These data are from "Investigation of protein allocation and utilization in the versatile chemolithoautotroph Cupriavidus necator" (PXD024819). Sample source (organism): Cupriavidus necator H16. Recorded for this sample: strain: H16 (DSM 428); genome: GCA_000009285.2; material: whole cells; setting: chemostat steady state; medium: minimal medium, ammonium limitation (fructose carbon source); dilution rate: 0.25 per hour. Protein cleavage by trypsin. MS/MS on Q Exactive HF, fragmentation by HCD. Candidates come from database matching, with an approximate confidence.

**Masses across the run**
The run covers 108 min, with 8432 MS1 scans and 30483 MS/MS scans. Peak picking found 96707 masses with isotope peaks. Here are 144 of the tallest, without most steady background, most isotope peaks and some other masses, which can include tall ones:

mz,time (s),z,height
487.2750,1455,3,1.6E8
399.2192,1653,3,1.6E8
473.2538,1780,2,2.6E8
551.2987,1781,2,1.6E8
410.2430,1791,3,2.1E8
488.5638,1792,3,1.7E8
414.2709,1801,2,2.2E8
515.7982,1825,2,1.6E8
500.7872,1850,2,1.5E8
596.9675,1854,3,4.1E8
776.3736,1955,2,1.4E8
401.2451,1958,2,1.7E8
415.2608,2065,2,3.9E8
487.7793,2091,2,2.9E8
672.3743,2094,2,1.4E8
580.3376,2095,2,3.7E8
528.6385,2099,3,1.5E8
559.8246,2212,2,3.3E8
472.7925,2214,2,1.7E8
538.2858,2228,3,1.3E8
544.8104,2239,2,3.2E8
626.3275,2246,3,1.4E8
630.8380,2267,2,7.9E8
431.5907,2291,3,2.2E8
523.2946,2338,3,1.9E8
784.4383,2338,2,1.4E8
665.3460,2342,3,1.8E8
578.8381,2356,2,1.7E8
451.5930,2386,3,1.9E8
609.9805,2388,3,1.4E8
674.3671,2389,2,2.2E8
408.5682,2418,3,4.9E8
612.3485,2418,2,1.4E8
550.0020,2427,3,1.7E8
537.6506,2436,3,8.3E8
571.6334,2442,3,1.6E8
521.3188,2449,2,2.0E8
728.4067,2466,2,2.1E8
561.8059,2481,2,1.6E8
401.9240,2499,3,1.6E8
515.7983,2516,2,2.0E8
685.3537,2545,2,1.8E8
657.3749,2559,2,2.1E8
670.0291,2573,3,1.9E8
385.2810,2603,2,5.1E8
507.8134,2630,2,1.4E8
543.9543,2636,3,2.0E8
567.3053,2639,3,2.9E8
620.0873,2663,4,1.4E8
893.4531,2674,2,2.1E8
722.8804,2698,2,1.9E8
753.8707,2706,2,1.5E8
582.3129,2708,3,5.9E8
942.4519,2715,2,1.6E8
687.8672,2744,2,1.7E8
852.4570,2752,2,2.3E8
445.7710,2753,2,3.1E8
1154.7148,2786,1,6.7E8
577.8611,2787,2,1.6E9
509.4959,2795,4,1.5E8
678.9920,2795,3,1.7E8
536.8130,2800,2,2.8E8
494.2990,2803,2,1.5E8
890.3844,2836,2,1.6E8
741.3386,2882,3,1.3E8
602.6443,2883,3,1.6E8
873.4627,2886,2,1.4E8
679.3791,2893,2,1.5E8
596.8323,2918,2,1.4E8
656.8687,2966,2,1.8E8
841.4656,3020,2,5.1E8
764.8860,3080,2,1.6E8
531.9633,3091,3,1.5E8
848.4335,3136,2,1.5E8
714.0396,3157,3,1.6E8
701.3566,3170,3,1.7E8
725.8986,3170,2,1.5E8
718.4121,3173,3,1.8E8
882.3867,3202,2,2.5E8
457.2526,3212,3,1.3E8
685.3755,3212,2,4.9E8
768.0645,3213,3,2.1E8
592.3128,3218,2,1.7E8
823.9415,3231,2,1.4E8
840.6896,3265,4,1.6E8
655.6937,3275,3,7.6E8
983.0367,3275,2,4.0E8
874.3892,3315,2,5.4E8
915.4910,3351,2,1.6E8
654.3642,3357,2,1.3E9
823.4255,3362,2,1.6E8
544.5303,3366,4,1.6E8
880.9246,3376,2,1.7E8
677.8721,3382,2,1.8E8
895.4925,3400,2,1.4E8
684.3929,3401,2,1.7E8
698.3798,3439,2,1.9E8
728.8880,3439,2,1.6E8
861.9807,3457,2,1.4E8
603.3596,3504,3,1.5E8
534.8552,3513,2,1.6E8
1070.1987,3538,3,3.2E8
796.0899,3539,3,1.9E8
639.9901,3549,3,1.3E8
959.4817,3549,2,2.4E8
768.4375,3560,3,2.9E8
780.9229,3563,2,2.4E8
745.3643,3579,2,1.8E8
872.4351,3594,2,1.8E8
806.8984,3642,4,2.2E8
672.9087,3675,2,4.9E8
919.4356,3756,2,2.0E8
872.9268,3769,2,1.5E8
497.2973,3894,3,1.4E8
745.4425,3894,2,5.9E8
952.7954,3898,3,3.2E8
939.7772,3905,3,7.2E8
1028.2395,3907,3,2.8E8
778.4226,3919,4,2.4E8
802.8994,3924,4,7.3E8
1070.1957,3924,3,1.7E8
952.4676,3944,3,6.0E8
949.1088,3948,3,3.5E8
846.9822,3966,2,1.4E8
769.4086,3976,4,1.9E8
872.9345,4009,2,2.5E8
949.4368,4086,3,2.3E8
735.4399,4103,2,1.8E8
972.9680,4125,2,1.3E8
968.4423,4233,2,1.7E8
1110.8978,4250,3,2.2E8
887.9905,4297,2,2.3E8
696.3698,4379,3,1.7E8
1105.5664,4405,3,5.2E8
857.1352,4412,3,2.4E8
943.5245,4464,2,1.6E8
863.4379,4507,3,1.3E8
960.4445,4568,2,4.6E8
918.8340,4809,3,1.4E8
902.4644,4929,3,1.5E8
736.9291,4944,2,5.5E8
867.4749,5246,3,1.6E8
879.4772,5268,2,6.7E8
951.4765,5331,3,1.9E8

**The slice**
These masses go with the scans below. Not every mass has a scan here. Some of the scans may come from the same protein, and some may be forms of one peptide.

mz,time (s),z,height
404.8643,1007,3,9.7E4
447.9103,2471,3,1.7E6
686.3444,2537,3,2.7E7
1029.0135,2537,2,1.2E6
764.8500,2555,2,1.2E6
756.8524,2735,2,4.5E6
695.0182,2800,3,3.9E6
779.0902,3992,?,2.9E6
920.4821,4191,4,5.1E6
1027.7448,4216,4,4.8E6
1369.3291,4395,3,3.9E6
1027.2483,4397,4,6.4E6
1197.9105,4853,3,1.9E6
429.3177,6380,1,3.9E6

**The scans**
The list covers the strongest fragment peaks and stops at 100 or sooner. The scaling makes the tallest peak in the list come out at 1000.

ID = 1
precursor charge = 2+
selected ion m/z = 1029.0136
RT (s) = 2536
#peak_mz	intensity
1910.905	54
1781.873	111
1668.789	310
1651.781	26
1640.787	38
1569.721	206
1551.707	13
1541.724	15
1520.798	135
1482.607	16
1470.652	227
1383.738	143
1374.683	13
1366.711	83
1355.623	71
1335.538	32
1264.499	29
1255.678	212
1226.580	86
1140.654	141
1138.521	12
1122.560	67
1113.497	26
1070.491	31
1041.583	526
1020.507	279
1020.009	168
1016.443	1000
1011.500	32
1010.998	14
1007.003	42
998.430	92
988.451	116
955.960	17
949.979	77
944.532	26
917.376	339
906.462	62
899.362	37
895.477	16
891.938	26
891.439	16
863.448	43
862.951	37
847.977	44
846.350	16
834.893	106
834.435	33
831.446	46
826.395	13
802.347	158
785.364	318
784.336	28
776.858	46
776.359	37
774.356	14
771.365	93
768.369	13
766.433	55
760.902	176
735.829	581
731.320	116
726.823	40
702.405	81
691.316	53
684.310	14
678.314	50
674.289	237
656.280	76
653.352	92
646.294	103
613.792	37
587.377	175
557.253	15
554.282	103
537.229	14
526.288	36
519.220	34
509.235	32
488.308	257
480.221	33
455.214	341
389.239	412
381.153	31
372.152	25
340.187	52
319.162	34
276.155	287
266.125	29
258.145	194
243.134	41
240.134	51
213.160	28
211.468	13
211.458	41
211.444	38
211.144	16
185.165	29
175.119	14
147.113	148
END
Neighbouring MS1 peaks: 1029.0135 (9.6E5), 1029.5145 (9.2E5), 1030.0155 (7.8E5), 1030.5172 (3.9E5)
Ranked matches:
- TGSSGFHQDVPLEDVVIEK: high
Ions assigned: 1016.443 [b10+] | 735.829 [b14++] | 1041.583 [y9+] | 389.239 [y3+] | 455.214 [int. PLED] | 917.376 [b9+] | 785.364 [b15++] | 1668.789 [b16+] | 276.155 [y2+] | 1020.507 [precursor-NH3++] | 488.308 [y4+] | 674.289 [b7+] | 1470.652 [b14+] | 1255.678 [y11+] | 1569.721 [b15+] | 258.145 [y2-H2O+] | 760.902 [y13++] | 587.377 [y5+] | 1020.009 [precursor-H2O++] | 802.347 [b8+] | 147.113 [y1+] | 1383.738 [y12+] | 1140.654 [y10+] | 1520.798 [y13+] | 988.451 [a10+] | 1781.873 [b17+] | 834.893 [b16++] | 554.282 [int. PLEDV] | 646.294 [a7+] | 998.430 [b10-H2O+] | 653.352 [int. PLEDVV] | 1226.580 [b12+] | 1366.711 [y12-NH3+] | 702.405 [y6+] | 949.979 [y17++] | 656.280 [b7-H2O+] | 1355.623 [b13+] | 906.462 [y16++] | 1910.905 [b18+] | 340.187 [int. PLE] | 678.314 [b13++] | 831.446 [y7+] | 776.858 [b15-H2O++ iso1] | 863.448 [y15++ iso1] | 243.134 [int. LE] | 726.823 [b14-H2O++] | 1640.787 [a16+] | 899.362 [b9-H2O+] | 776.359 [b15-H2O++] | 613.792 [b12++] | 862.951 [y15++] | 519.220 [b6-H2O+] | 834.435 [y14++] | 480.221 [int. HQDV] | 509.235 [a6+] | 381.153 [int. HQD] | 185.165 [int. VI-CO] | 266.125 [int. HQ] | 213.160 [int. VI] | 784.336 [b8-H2O+] | 944.532 [y8+] | 891.938 [b17++ iso1] | 1113.497 [b11+] | 372.152 [b5-H2O+] | 955.960 [b18++] | 891.439 [b17++] | 211.144 [int. PL] | 557.253 [b11++] | 1541.724 [a15+] | 537.229 [b6+] | 774.356 [a8+] | 1551.707 [b15-H2O+]

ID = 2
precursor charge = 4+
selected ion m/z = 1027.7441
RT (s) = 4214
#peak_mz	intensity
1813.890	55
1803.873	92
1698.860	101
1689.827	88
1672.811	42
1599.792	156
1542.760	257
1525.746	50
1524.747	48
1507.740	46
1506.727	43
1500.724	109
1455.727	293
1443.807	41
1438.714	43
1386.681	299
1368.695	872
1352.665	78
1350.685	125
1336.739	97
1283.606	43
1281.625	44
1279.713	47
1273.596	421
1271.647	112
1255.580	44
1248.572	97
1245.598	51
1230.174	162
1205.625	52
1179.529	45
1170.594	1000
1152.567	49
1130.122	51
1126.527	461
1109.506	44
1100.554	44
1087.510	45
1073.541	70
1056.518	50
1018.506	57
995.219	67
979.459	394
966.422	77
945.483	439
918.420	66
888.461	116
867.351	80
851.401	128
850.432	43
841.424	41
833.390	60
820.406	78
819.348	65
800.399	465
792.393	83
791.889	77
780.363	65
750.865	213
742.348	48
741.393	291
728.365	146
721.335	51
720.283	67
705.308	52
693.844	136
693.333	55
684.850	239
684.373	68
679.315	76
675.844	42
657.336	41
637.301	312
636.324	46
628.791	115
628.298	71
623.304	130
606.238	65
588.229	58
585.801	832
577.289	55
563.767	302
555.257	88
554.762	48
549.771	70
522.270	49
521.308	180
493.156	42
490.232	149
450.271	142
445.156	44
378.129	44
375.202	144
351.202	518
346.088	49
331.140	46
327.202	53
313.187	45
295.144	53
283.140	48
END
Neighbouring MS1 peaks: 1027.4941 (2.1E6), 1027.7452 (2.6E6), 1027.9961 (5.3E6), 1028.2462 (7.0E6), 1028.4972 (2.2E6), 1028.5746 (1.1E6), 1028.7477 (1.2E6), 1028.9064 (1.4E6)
Ranked matches:
- TNAPHSATAQFFINVVDN(deam)DFLNFSSPTPQGFGYAVFGK isolated at M+1: medium
- TNAPHSATAQFFINVVDNDFLN(deam)FSSPTPQGFGYAVFGK isolated at M+1: very low
Ions assigned for the first candidate: 1170.594 [y11+] | 1368.695 [y13+] | 585.801 [y11++] | 351.202 [y3+] | 800.399 [b15++] | 1126.527 [b11+] | 945.483 [y9+] | 1273.596 [b12+] | 979.459 [b10+] | 637.301 [b12++] | 563.767 [b11++] | 1386.681 [b13+] | 1455.727 [y14+] | 741.393 [y7+] | 1542.760 [y15+] | 684.850 [y13++] | 750.865 [b14++] | 521.308 [y5+] | 1599.792 [b15+] | 490.232 [b10++] | 728.365 [y14++] | 375.202 [int. FIN] | 450.271 [y4+] | 693.844 [b13++] | 851.401 [b9+] | 1350.685 [y13-H2O+] | 888.461 [y8+] | 628.791 [b12-NH3++] | 1271.647 [y12+] | 1500.724 [b14+] | 1698.860 [b16+] | 1803.873 [y17+] | 555.257 [b11-NH3++] | 1689.827 [y16+] | 792.393 [b15-NH3++ iso1] | 791.889 [b15-NH3++] | 679.315 [b7+] | 628.298 [b12-H2O++] | 1073.541 [y10+] | 684.373 [y6+] | 780.363 [b8+] | 833.390 [b9-H2O+] | 577.289 [y11-NH3++] | 1813.890 [b17+] | 327.202 [int. INV] | 295.144 [int. FF] | 1245.598 [a12+] | 1056.518 [y10-NH3+] | 1525.746 [y15-NH3+] | 522.270 [int. FFIN] | 346.088 [int. DN(deam)D] | 742.348 [b14-NH3++] | 554.762 [b11-H2O++] | 1524.747 [y15-H2O+] | 283.140 [int. NAP] | 636.324 [y12++] | 313.187 [int. NVV] | 445.156 [int. VDN(deam)D] | 1255.580 [b12-H2O+] | 378.129 [int. N(deam)DF] | 1109.506 [b11-NH3+] | 1672.811 [y16-NH3+] | 675.844 [y13-H2O++] | 493.156 [int. DN(deam)DF] | 841.424 [b16-NH3++]

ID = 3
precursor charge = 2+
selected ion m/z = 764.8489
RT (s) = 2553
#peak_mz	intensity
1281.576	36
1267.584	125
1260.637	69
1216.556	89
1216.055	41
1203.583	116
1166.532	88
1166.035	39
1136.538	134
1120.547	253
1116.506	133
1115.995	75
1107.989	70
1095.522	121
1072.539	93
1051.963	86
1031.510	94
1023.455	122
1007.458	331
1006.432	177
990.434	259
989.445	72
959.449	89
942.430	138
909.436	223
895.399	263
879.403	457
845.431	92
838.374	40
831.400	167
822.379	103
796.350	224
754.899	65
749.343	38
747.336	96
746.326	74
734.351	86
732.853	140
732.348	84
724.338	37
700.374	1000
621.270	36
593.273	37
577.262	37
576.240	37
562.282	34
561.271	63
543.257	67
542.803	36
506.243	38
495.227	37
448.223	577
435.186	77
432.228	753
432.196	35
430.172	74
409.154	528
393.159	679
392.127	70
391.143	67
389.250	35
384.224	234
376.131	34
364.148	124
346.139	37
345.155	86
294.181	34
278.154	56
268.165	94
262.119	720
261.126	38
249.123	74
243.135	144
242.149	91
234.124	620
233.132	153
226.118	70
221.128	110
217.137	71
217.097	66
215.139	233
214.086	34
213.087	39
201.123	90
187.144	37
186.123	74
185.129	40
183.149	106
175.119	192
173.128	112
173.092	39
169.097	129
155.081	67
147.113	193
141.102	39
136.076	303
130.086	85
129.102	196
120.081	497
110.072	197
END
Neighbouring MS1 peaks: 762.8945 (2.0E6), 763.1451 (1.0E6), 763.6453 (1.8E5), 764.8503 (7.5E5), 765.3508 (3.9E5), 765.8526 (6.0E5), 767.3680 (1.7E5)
Ranked matches:
- NFM(ox)IQGGGFEPGMK: high
Ions assigned: 432.228 [y4+] | 262.119 [b2+] | 234.124 [a2+] | 409.154 [b3+] | 120.081 [imm F] | 879.403 [y9+] | 1007.458 [y10+] | 990.434 [y10-NH3+] | 1120.547 [y11+] | 129.102 [y1-H2O+] | 147.113 [y1+] | 732.853 [precursor-CH4SO++] | 1267.584 [y12+] | 1203.583 [y12-CH4SO+] | 822.379 [y8+] | 345.155 [b3-CH4SO+] | 130.086 [y1-NH3+] | 746.326 [b7-H2O+] | 989.445 [y10-H2O+] | 392.127 [b3-NH3+] | 391.143 [b3-H2O+] | 543.257 [y5-H2O+] | 561.271 [y5+] | 278.154 [y2+] | 261.126 [y2-NH3+] | 495.227 [y10-H2O++]

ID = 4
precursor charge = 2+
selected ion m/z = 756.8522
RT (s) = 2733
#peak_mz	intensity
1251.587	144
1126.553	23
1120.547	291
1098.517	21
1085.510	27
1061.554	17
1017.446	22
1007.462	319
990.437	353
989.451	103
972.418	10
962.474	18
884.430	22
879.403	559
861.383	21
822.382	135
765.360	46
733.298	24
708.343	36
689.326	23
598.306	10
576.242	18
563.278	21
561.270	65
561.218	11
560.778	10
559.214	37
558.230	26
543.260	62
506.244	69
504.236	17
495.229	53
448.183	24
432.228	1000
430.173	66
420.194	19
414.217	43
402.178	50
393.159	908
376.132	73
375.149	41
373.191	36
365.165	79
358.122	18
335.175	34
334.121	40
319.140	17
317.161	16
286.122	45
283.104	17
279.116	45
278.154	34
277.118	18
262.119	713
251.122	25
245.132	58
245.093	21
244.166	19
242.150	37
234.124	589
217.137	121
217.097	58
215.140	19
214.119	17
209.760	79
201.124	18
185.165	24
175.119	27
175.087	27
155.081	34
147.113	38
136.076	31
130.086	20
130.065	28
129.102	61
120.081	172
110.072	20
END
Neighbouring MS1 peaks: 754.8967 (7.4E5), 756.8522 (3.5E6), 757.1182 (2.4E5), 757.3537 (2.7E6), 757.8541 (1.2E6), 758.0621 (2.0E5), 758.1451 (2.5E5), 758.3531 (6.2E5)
Compared with scan 3, this peptide measures about 15.99 Da lighter. Recurring here: that scan's y1+, y2+, y4+, y5+, y8+, y9+, y10+ and y11+. Moved by the same mass: scan 3's b3+ to 393.159, y12+ to 1251.587.
Ranked matches:
- NFMIQGGGFEPGMK: high
Ions assigned: 432.228 [y4+] | 393.159 [b3+] | 262.119 [b2+] | 234.124 [a2+] | 879.403 [y9+] | 990.437 [y10-NH3+] | 1007.462 [y10+] | 1120.547 [y11+] | 120.081 [imm F] | 1251.587 [y12+] | 822.382 [y8+] | 217.137 [int. MI-CO] | 989.451 [y10-H2O+] | 365.165 [a3+] | 376.132 [b3-NH3+] | 506.244 [b4+] | 561.270 [y5+] | 543.260 [y5-H2O+] | 129.102 [y1-H2O+] | 245.132 [int. MI] | 495.229 [y10-H2O++] | 765.360 [y7+] | 286.122 [int. PGM] | 279.116 [int. FM] | 414.217 [y4-H2O+] | 375.149 [b3-H2O+] | 147.113 [y1+] | 242.150 [int. IQ] | 708.343 [y6+] | 373.191 [int. MIQ] | 155.081 [int. PG] | 335.175 [y3+] | 278.154 [y2+] | 251.122 [int. FM-CO] | 245.093 [b2-NH3+] | 130.086 [y1-NH3+] | 277.118 [int. FE] | 504.236 [y10++] | 319.140 [int. GGGF] | 560.778 [y11++]

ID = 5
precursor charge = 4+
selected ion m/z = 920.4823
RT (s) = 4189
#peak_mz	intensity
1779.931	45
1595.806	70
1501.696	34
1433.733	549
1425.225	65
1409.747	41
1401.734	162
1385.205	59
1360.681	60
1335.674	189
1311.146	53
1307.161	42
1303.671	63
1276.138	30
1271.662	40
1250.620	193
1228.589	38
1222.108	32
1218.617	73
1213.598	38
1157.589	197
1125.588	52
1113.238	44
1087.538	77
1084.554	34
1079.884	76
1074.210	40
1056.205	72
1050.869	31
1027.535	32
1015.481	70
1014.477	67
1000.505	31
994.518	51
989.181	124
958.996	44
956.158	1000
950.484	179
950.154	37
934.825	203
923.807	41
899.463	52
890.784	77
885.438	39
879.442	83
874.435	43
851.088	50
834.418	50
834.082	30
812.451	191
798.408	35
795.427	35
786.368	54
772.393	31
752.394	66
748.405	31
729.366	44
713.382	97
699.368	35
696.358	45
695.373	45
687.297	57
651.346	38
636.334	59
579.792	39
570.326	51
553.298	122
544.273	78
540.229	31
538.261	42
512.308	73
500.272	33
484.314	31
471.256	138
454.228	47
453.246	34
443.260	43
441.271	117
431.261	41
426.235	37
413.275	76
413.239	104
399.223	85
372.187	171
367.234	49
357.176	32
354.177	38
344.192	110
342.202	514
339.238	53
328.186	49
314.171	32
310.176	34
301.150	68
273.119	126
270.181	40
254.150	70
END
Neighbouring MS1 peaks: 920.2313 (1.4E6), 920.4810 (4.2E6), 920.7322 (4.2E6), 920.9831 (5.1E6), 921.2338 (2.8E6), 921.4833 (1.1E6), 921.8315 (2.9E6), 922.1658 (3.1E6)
Ranked matches: no peptide assigned

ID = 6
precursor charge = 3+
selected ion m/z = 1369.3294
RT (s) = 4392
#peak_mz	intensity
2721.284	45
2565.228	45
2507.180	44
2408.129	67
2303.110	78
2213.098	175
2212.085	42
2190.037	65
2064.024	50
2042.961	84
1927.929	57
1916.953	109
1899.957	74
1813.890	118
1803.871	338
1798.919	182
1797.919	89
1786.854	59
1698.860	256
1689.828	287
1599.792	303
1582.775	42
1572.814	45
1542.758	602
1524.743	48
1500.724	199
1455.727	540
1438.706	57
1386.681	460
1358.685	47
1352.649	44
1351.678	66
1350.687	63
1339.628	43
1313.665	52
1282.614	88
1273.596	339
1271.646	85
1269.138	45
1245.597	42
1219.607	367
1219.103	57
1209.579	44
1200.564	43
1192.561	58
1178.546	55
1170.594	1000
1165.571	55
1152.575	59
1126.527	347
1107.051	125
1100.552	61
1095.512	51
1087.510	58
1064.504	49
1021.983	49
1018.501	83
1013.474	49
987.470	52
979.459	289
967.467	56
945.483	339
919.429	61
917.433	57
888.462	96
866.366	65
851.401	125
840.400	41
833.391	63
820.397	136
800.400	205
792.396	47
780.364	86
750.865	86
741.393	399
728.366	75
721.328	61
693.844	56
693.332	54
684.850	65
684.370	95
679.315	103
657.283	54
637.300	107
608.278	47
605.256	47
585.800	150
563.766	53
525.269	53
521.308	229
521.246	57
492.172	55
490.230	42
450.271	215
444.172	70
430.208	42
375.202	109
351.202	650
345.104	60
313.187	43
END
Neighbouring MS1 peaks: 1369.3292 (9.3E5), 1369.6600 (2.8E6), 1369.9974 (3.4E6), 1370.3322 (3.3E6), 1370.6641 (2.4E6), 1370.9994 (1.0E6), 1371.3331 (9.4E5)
Ranked matches:
- TNAPHSATAQFFINVVDNDFLNFSSPTPQGFGYAVFGK: high
Ions assigned: 1170.594 [y11+] | 351.202 [y3+] | 1542.758 [y15+] | 1455.727 [y14+] | 1386.681 [b13+] | 741.393 [y7+] | 1126.527 [b11+] | 1273.596 [b12+] | 945.483 [y9+] | 1803.871 [y17+] | 1599.792 [b15+] | 979.459 [b10+] | 1689.828 [y16+] | 1698.860 [b16+] | 521.308 [y5+] | 450.271 [y4+] | 800.400 [b15++] | 1500.724 [b14+] | 585.800 [y11++] | 851.401 [b9+] | 1813.890 [b17+] | 1916.953 [y18+] | 375.202 [int. FIN] | 637.300 [b12++] | 679.315 [b7+] | 888.462 [y8+] | 684.370 [y6+] | 1282.614 [b23++] | 750.865 [b14++] | 780.364 [b8+] | 1271.646 [y12+] | 2042.961 [b19+] | 2303.110 [b21+] | 728.366 [y14++] | 444.172 [int. VDND] | 2408.129 [y22+] | 1351.678 [y13-NH3+] | 2190.037 [b20+] | 684.850 [y13++] | 1350.687 [y13-H2O+] | 833.391 [b9-H2O+] | 345.104 [int. DND] | 1786.854 [y17-NH3+] | 521.246 [b5+] | 1438.706 [y14-NH3+] | 1927.929 [b18+] | 693.844 [b13++] | 492.172 [int. DNDF] | 563.766 [b11++] | 1095.512 [b20++] | 2064.024 [y19+] | 1013.474 [b19-NH3++] | 1021.983 [b19++] | 1524.743 [y15-H2O+] | 608.278 [b6+] | 1358.685 [a13+] | 2507.180 [y23+] | 1200.564 [b22-NH3++] | 313.187 [int. NVV] | 490.230 [b10++] | 430.208 [int. PQGF] | 1245.597 [a12+] | 1582.775 [b15-NH3+]

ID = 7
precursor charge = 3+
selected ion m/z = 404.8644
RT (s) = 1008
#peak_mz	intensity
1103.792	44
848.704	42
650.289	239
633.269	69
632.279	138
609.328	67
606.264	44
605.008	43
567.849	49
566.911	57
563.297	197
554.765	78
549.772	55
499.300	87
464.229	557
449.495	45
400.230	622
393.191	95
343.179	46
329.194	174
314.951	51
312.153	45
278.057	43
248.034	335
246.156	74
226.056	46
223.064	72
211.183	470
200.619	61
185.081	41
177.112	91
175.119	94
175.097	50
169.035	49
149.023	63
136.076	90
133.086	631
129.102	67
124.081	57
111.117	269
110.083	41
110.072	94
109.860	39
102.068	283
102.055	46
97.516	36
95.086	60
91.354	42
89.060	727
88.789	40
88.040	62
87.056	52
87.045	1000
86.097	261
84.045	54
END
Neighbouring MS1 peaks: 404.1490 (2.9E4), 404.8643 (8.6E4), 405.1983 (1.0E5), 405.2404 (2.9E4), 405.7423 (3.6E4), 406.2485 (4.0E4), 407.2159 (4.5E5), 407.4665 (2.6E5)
Ranked matches:
- NDRYTVAM(ox)AR: high
Ions assigned: 400.230 [y4-CH4SO+] | 464.229 [y4+] | 650.289 [b5+] | 563.297 [y5+] | 329.194 [y3-CH4SO+] | 632.279 [b5-H2O+] | 393.191 [y3+] | 175.119 [y1+] | 136.076 [imm Y] | 499.300 [y5-CH4SO+] | 246.156 [y2+] | 633.269 [b5-NH3+] | 88.040 [imm D] | 549.772 [y9++] | 87.056 [a1+] | 185.081 [b3-NH3++]

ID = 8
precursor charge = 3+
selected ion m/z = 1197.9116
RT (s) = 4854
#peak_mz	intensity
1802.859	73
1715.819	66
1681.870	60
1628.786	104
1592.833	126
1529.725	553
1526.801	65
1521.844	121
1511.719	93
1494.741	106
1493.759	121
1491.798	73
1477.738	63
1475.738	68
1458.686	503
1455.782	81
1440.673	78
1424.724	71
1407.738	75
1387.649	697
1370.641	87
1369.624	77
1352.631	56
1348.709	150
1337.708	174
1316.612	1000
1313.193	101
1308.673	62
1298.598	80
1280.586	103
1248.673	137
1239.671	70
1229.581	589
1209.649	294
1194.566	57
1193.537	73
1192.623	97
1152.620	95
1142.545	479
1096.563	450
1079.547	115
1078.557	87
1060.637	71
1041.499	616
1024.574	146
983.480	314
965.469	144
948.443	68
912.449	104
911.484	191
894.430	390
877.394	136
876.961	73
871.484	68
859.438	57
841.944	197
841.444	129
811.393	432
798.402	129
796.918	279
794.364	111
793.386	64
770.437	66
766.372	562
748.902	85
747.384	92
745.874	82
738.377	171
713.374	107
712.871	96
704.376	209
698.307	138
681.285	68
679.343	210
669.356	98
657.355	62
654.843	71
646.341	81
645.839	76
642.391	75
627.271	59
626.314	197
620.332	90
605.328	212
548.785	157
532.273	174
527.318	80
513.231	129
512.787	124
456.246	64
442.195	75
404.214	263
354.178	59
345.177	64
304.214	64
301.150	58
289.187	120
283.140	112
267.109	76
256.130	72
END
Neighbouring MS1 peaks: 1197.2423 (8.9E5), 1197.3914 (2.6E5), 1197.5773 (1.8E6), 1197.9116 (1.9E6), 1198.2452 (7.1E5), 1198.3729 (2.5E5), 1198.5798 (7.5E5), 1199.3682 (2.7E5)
Ranked matches: no reliable match

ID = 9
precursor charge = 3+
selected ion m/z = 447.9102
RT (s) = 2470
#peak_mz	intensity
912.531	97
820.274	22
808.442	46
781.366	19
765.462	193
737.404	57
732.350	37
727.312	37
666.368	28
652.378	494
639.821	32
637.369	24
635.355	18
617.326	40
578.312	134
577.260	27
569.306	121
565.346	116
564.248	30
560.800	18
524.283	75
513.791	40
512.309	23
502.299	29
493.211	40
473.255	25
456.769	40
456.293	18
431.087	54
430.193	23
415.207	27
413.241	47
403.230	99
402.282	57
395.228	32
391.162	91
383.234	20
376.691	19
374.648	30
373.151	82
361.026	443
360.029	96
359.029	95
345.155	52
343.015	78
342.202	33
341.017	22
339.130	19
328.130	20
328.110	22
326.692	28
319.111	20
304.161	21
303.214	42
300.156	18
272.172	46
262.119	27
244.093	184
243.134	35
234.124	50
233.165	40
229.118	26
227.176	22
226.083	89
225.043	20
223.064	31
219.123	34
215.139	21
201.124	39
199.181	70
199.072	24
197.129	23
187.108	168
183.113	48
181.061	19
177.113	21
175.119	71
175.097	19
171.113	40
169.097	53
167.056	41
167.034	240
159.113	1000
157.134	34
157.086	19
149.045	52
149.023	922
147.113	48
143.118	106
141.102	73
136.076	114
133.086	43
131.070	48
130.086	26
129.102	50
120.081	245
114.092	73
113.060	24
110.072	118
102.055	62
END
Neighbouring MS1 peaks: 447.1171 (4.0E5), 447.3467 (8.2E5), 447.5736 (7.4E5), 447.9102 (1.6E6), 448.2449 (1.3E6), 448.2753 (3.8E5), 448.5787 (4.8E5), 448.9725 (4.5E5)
Ranked matches:
- SVENFLSYVRK: high
Ions assigned: 159.113 [a2+] | 652.378 [y5+] | 120.081 [imm F] | 765.462 [y6+] | 187.108 [b2+] | 578.312 [y9++] | 569.306 [y9-H2O++] | 565.346 [y4+] | 136.076 [imm Y] | 912.531 [y7+] | 391.162 [int. ENF] | 373.151 [int. ENF-H2O] | 102.055 [imm E] | 402.282 [y3+] | 169.097 [b2-H2O+] | 129.102 [y1-H2O+] | 147.113 [y1+] | 303.214 [y2+] | 456.769 [y7++] | 513.791 [y8++] | 326.692 [y5++] | 577.260 [b5+] | 130.086 [y1-NH3+] | 430.193 [b4+] | 383.234 [y6++] | 635.355 [y5-NH3+]

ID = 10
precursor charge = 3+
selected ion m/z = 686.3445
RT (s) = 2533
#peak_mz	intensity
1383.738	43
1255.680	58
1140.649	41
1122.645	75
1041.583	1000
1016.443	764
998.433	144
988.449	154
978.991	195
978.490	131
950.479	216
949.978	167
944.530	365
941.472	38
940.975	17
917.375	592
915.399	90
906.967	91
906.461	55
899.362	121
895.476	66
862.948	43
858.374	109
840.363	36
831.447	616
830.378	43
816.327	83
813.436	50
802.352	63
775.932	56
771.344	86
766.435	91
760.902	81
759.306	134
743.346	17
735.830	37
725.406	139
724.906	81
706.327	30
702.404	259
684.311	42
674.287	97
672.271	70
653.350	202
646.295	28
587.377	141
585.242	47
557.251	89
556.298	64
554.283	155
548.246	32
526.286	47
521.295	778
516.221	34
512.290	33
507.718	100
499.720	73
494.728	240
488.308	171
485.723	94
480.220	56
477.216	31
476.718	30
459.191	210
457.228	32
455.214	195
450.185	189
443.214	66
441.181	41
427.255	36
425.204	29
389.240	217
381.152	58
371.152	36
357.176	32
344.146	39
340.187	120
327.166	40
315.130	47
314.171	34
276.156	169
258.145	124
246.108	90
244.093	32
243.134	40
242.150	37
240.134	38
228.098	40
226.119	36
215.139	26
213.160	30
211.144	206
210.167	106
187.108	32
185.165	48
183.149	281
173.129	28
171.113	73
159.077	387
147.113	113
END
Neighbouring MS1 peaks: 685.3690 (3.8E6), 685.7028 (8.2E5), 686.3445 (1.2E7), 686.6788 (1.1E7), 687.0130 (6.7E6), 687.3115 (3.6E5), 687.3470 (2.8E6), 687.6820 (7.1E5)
Same neutral mass as scan 1, at another charge and at about the same time. The peaks in common include that scan's y9+, y10+, y11+, y12+, y13++, y15++, y16++ and y17++.
Ranked matches:
- TGSSGFHQDVPLEDVVIEK: high
Ions assigned: 1041.583 [y9+] | 521.295 [y9++] | 1016.443 [b10+] | 831.447 [y7+] | 917.375 [b9+] | 159.077 [b2+] | 944.530 [y8+] | 183.149 [int. PL-CO] | 702.404 [y6+] | 389.240 [y3+] | 950.479 [y17++ iso1] | 459.191 [b9++] | 211.144 [int. PL] | 653.350 [int. PLEDVV] | 455.214 [int. PLED] | 978.991 [y18++ iso1] | 450.185 [b9-H2O++] | 488.308 [y4+] | 276.156 [y2+] | 949.978 [y17++] | 554.283 [int. PLEDV] | 988.449 [a10+] | 998.433 [b10-H2O+] | 587.377 [y5+] | 978.490 [y18++] | 258.145 [y2-H2O+] | 899.362 [b9-H2O+] | 340.187 [int. PLE] | 147.113 [y1+] | 674.287 [b7+] | 906.967 [y16++ iso1] | 246.108 [b3+] | 557.251 [b11++] | 760.902 [y13++] | 1122.645 [y10-H2O+] | 499.720 [b10-H2O++] | 443.214 [int. EDVV] | 802.352 [b8+] | 381.152 [int. HQD] | 1255.680 [y11+] | 480.220 [int. HQDV] | 906.461 [y16++] | 813.436 [y7-H2O+] | 185.165 [int. VI-CO] | 315.130 [b4-H2O+] | 862.948 [y15++] | 1383.738 [y12+] | 1140.649 [y10+] | 243.134 [int. LE] | 228.098 [b3-H2O+] | 344.146 [int. EDV] | 941.472 [y17-NH3++] | 735.830 [b14++] | 427.255 [int. DVVI] | 314.171 [int. DVV] | 512.290 [y9-H2O++] | 548.246 [b11-H2O++] | 457.228 [int. LEDV] | 244.093 [int. QD] | 213.160 [int. VI] | 646.295 [a7+] | 215.139 [int. LE-CO] | 940.975 [y17-H2O++]

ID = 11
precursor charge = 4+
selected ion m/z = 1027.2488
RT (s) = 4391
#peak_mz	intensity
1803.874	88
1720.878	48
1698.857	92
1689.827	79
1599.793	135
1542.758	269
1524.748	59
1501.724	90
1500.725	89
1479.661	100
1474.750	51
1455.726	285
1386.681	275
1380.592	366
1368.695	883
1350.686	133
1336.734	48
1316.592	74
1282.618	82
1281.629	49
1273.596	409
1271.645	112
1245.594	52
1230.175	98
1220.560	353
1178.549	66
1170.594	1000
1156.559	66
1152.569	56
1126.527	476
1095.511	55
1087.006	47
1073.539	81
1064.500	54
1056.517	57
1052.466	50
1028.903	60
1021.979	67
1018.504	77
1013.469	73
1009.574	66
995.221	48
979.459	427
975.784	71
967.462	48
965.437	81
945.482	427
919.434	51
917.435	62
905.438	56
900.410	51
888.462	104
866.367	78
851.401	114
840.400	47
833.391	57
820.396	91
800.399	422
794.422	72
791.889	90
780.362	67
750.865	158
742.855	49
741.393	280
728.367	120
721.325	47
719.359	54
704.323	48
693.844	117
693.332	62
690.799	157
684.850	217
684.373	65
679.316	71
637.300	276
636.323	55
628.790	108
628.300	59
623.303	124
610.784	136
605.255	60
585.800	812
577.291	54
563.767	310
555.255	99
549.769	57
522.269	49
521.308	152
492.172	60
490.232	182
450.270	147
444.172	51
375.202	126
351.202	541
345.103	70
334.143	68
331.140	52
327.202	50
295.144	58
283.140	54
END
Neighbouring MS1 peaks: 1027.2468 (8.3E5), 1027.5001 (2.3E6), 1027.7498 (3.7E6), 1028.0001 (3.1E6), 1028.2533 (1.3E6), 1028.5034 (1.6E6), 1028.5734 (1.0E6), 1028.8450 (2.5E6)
Same neutral mass as scan 6, at another charge and at about the same time. Shared peaks include scan 6's y11++, y12+, y13++, y14+, y14++, y15+, y16+ and y17+.
Ranked matches:
- TNAPHSATAQFFINVVDNDFLNFSSPTPQGFGYAVFGK: high
Ions assigned: 1170.594 [y11+] | 1368.695 [y13+] | 585.800 [y11++] | 351.202 [y3+] | 1126.527 [b11+] | 945.482 [y9+] | 979.459 [b10+] | 800.399 [b15++] | 1273.596 [b12+] | 563.767 [b11++] | 1455.726 [y14+] | 741.393 [y7+] | 637.300 [b12++] | 1386.681 [b13+] | 1542.758 [y15+] | 684.850 [y13++] | 490.232 [b10++] | 750.865 [b14++] | 521.308 [y5+] | 450.270 [y4+] | 1599.793 [b15+] | 1350.686 [y13-H2O+] | 375.202 [int. FIN] | 728.367 [y14++] | 693.844 [b13++] | 851.401 [b9+] | 1271.645 [y12+] | 628.790 [b12-NH3++] | 888.462 [y8+] | 555.255 [b11-NH3++] | 1698.857 [b16+] | 791.889 [b15-NH3++] | 1501.724 [b14+ iso1] | 1500.725 [b14+] | 1803.874 [y17+] | 1282.618 [b23++] | 1073.539 [y10+] | 1689.827 [y16+] | 1013.469 [b19-NH3++] | 679.316 [b7+] | 345.103 [int. DND] | 780.362 [b8+] | 1021.979 [b19++] | 684.373 [y6+] | 492.172 [int. DNDF] | 628.300 [b12-H2O++] | 1524.748 [y15-H2O+] | 295.144 [int. FF] | 1056.517 [y10-NH3+] | 833.391 [b9-H2O+] | 1095.511 [b20++] | 636.323 [y12++] | 283.140 [int. NAP] | 719.359 [y14-H2O++] | 577.291 [y11-NH3++] | 1245.594 [y23-NH3++] | 444.172 [int. VDND] | 327.202 [int. INV] | 522.269 [int. FFIN] | 1087.006 [b20-NH3++]

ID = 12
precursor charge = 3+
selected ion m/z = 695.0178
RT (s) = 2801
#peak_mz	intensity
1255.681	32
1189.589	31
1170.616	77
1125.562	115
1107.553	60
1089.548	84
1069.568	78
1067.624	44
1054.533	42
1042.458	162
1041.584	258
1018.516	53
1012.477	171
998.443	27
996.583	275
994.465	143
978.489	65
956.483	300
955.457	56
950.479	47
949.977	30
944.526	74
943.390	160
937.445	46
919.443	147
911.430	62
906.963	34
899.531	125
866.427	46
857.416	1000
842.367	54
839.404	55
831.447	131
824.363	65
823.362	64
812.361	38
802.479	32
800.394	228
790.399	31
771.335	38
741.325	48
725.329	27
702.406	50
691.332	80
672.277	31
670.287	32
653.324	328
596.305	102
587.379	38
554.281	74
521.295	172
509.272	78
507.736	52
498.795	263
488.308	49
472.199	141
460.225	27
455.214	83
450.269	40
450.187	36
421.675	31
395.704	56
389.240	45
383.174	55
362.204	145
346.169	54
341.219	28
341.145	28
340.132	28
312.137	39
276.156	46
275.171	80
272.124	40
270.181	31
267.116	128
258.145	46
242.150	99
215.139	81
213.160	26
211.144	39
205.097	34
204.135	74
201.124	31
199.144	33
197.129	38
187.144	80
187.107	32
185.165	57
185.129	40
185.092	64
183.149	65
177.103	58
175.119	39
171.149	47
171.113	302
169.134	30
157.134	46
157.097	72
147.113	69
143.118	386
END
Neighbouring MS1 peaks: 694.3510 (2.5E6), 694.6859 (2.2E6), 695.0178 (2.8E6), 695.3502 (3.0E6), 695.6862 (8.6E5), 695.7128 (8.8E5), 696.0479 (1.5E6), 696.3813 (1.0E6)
Relative to scan 1, the neutral mass is about 26.02 Da heavier. Shared peaks include that scan's y4+, y5+, y6+, y7+, y8+, y9+, y11+ and y17++. Shifted by that mass: scan 1's b9+ to 943.390, b10+ to 1042.458.
Ranked matches:
- (+26)-TGSSGFHQDVPLEDVVIEK: fairly high
Ions assigned: 1041.584 [y9+] | 521.295 [y9++] | 1042.458 [b10+] | 943.390 [b9+] | 472.199 [b9++] | 831.447 [y7+] | 455.214 [int. PLED] | 554.281 [int. PLEDV] | 944.526 [y8+] | 157.097 [a2+] | 147.113 [y1+] | 978.489 [y18++] | 185.092 [b2+] | 702.406 [y6+] | 488.308 [y4+] | 950.479 [y17++ iso1] | 276.156 [y2+] | 258.145 [y2-H2O+] | 389.240 [y3+] | 272.124 [b3+] | 587.379 [y5+] | 1255.681 [y11+] | 949.977 [y17++] | 341.145 [b4-H2O+]

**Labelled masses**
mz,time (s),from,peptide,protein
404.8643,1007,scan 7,NDRYTVAM(ox)AR,ppiB
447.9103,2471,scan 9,SVENFLSYVRK,ppiB
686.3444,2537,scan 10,TGSSGFHQDVPLEDVVIEK,ppiB
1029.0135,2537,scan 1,TGSSGFHQDVPLEDVVIEK,ppiB
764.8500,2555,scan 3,NFM(ox)IQGGGFEPGMK,ppiB
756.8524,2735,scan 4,NFMIQGGGFEPGMK,ppiB
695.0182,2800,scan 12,(+26)-TGSSGFHQDVPLEDVVIEK,ppiB
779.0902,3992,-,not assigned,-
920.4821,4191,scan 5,not assigned,-
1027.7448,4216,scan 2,TNAPHSATAQFFINVVDN(deam)DFLNFSSPTPQGFGYAVFGK isolated at M+1 (uncertain),ppiB
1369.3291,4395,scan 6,TNAPHSATAQFFINVVDNDFLNFSSPTPQGFGYAVFGK,ppiB
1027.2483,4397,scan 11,TNAPHSATAQFFINVVDNDFLNFSSPTPQGFGYAVFGK,ppiB
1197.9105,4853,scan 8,not assigned,-
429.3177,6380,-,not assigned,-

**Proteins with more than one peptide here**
- Scans 1, 2, 3, 4, 6, 7, 9, 10, 11 and 12: 5 peptides of Peptidyl-prolyl cis-trans isomerase (ppiB, Q0KCB2). These scans cover residues 25-35, 49-62, 80-127 and 143-161 of its 166 residues.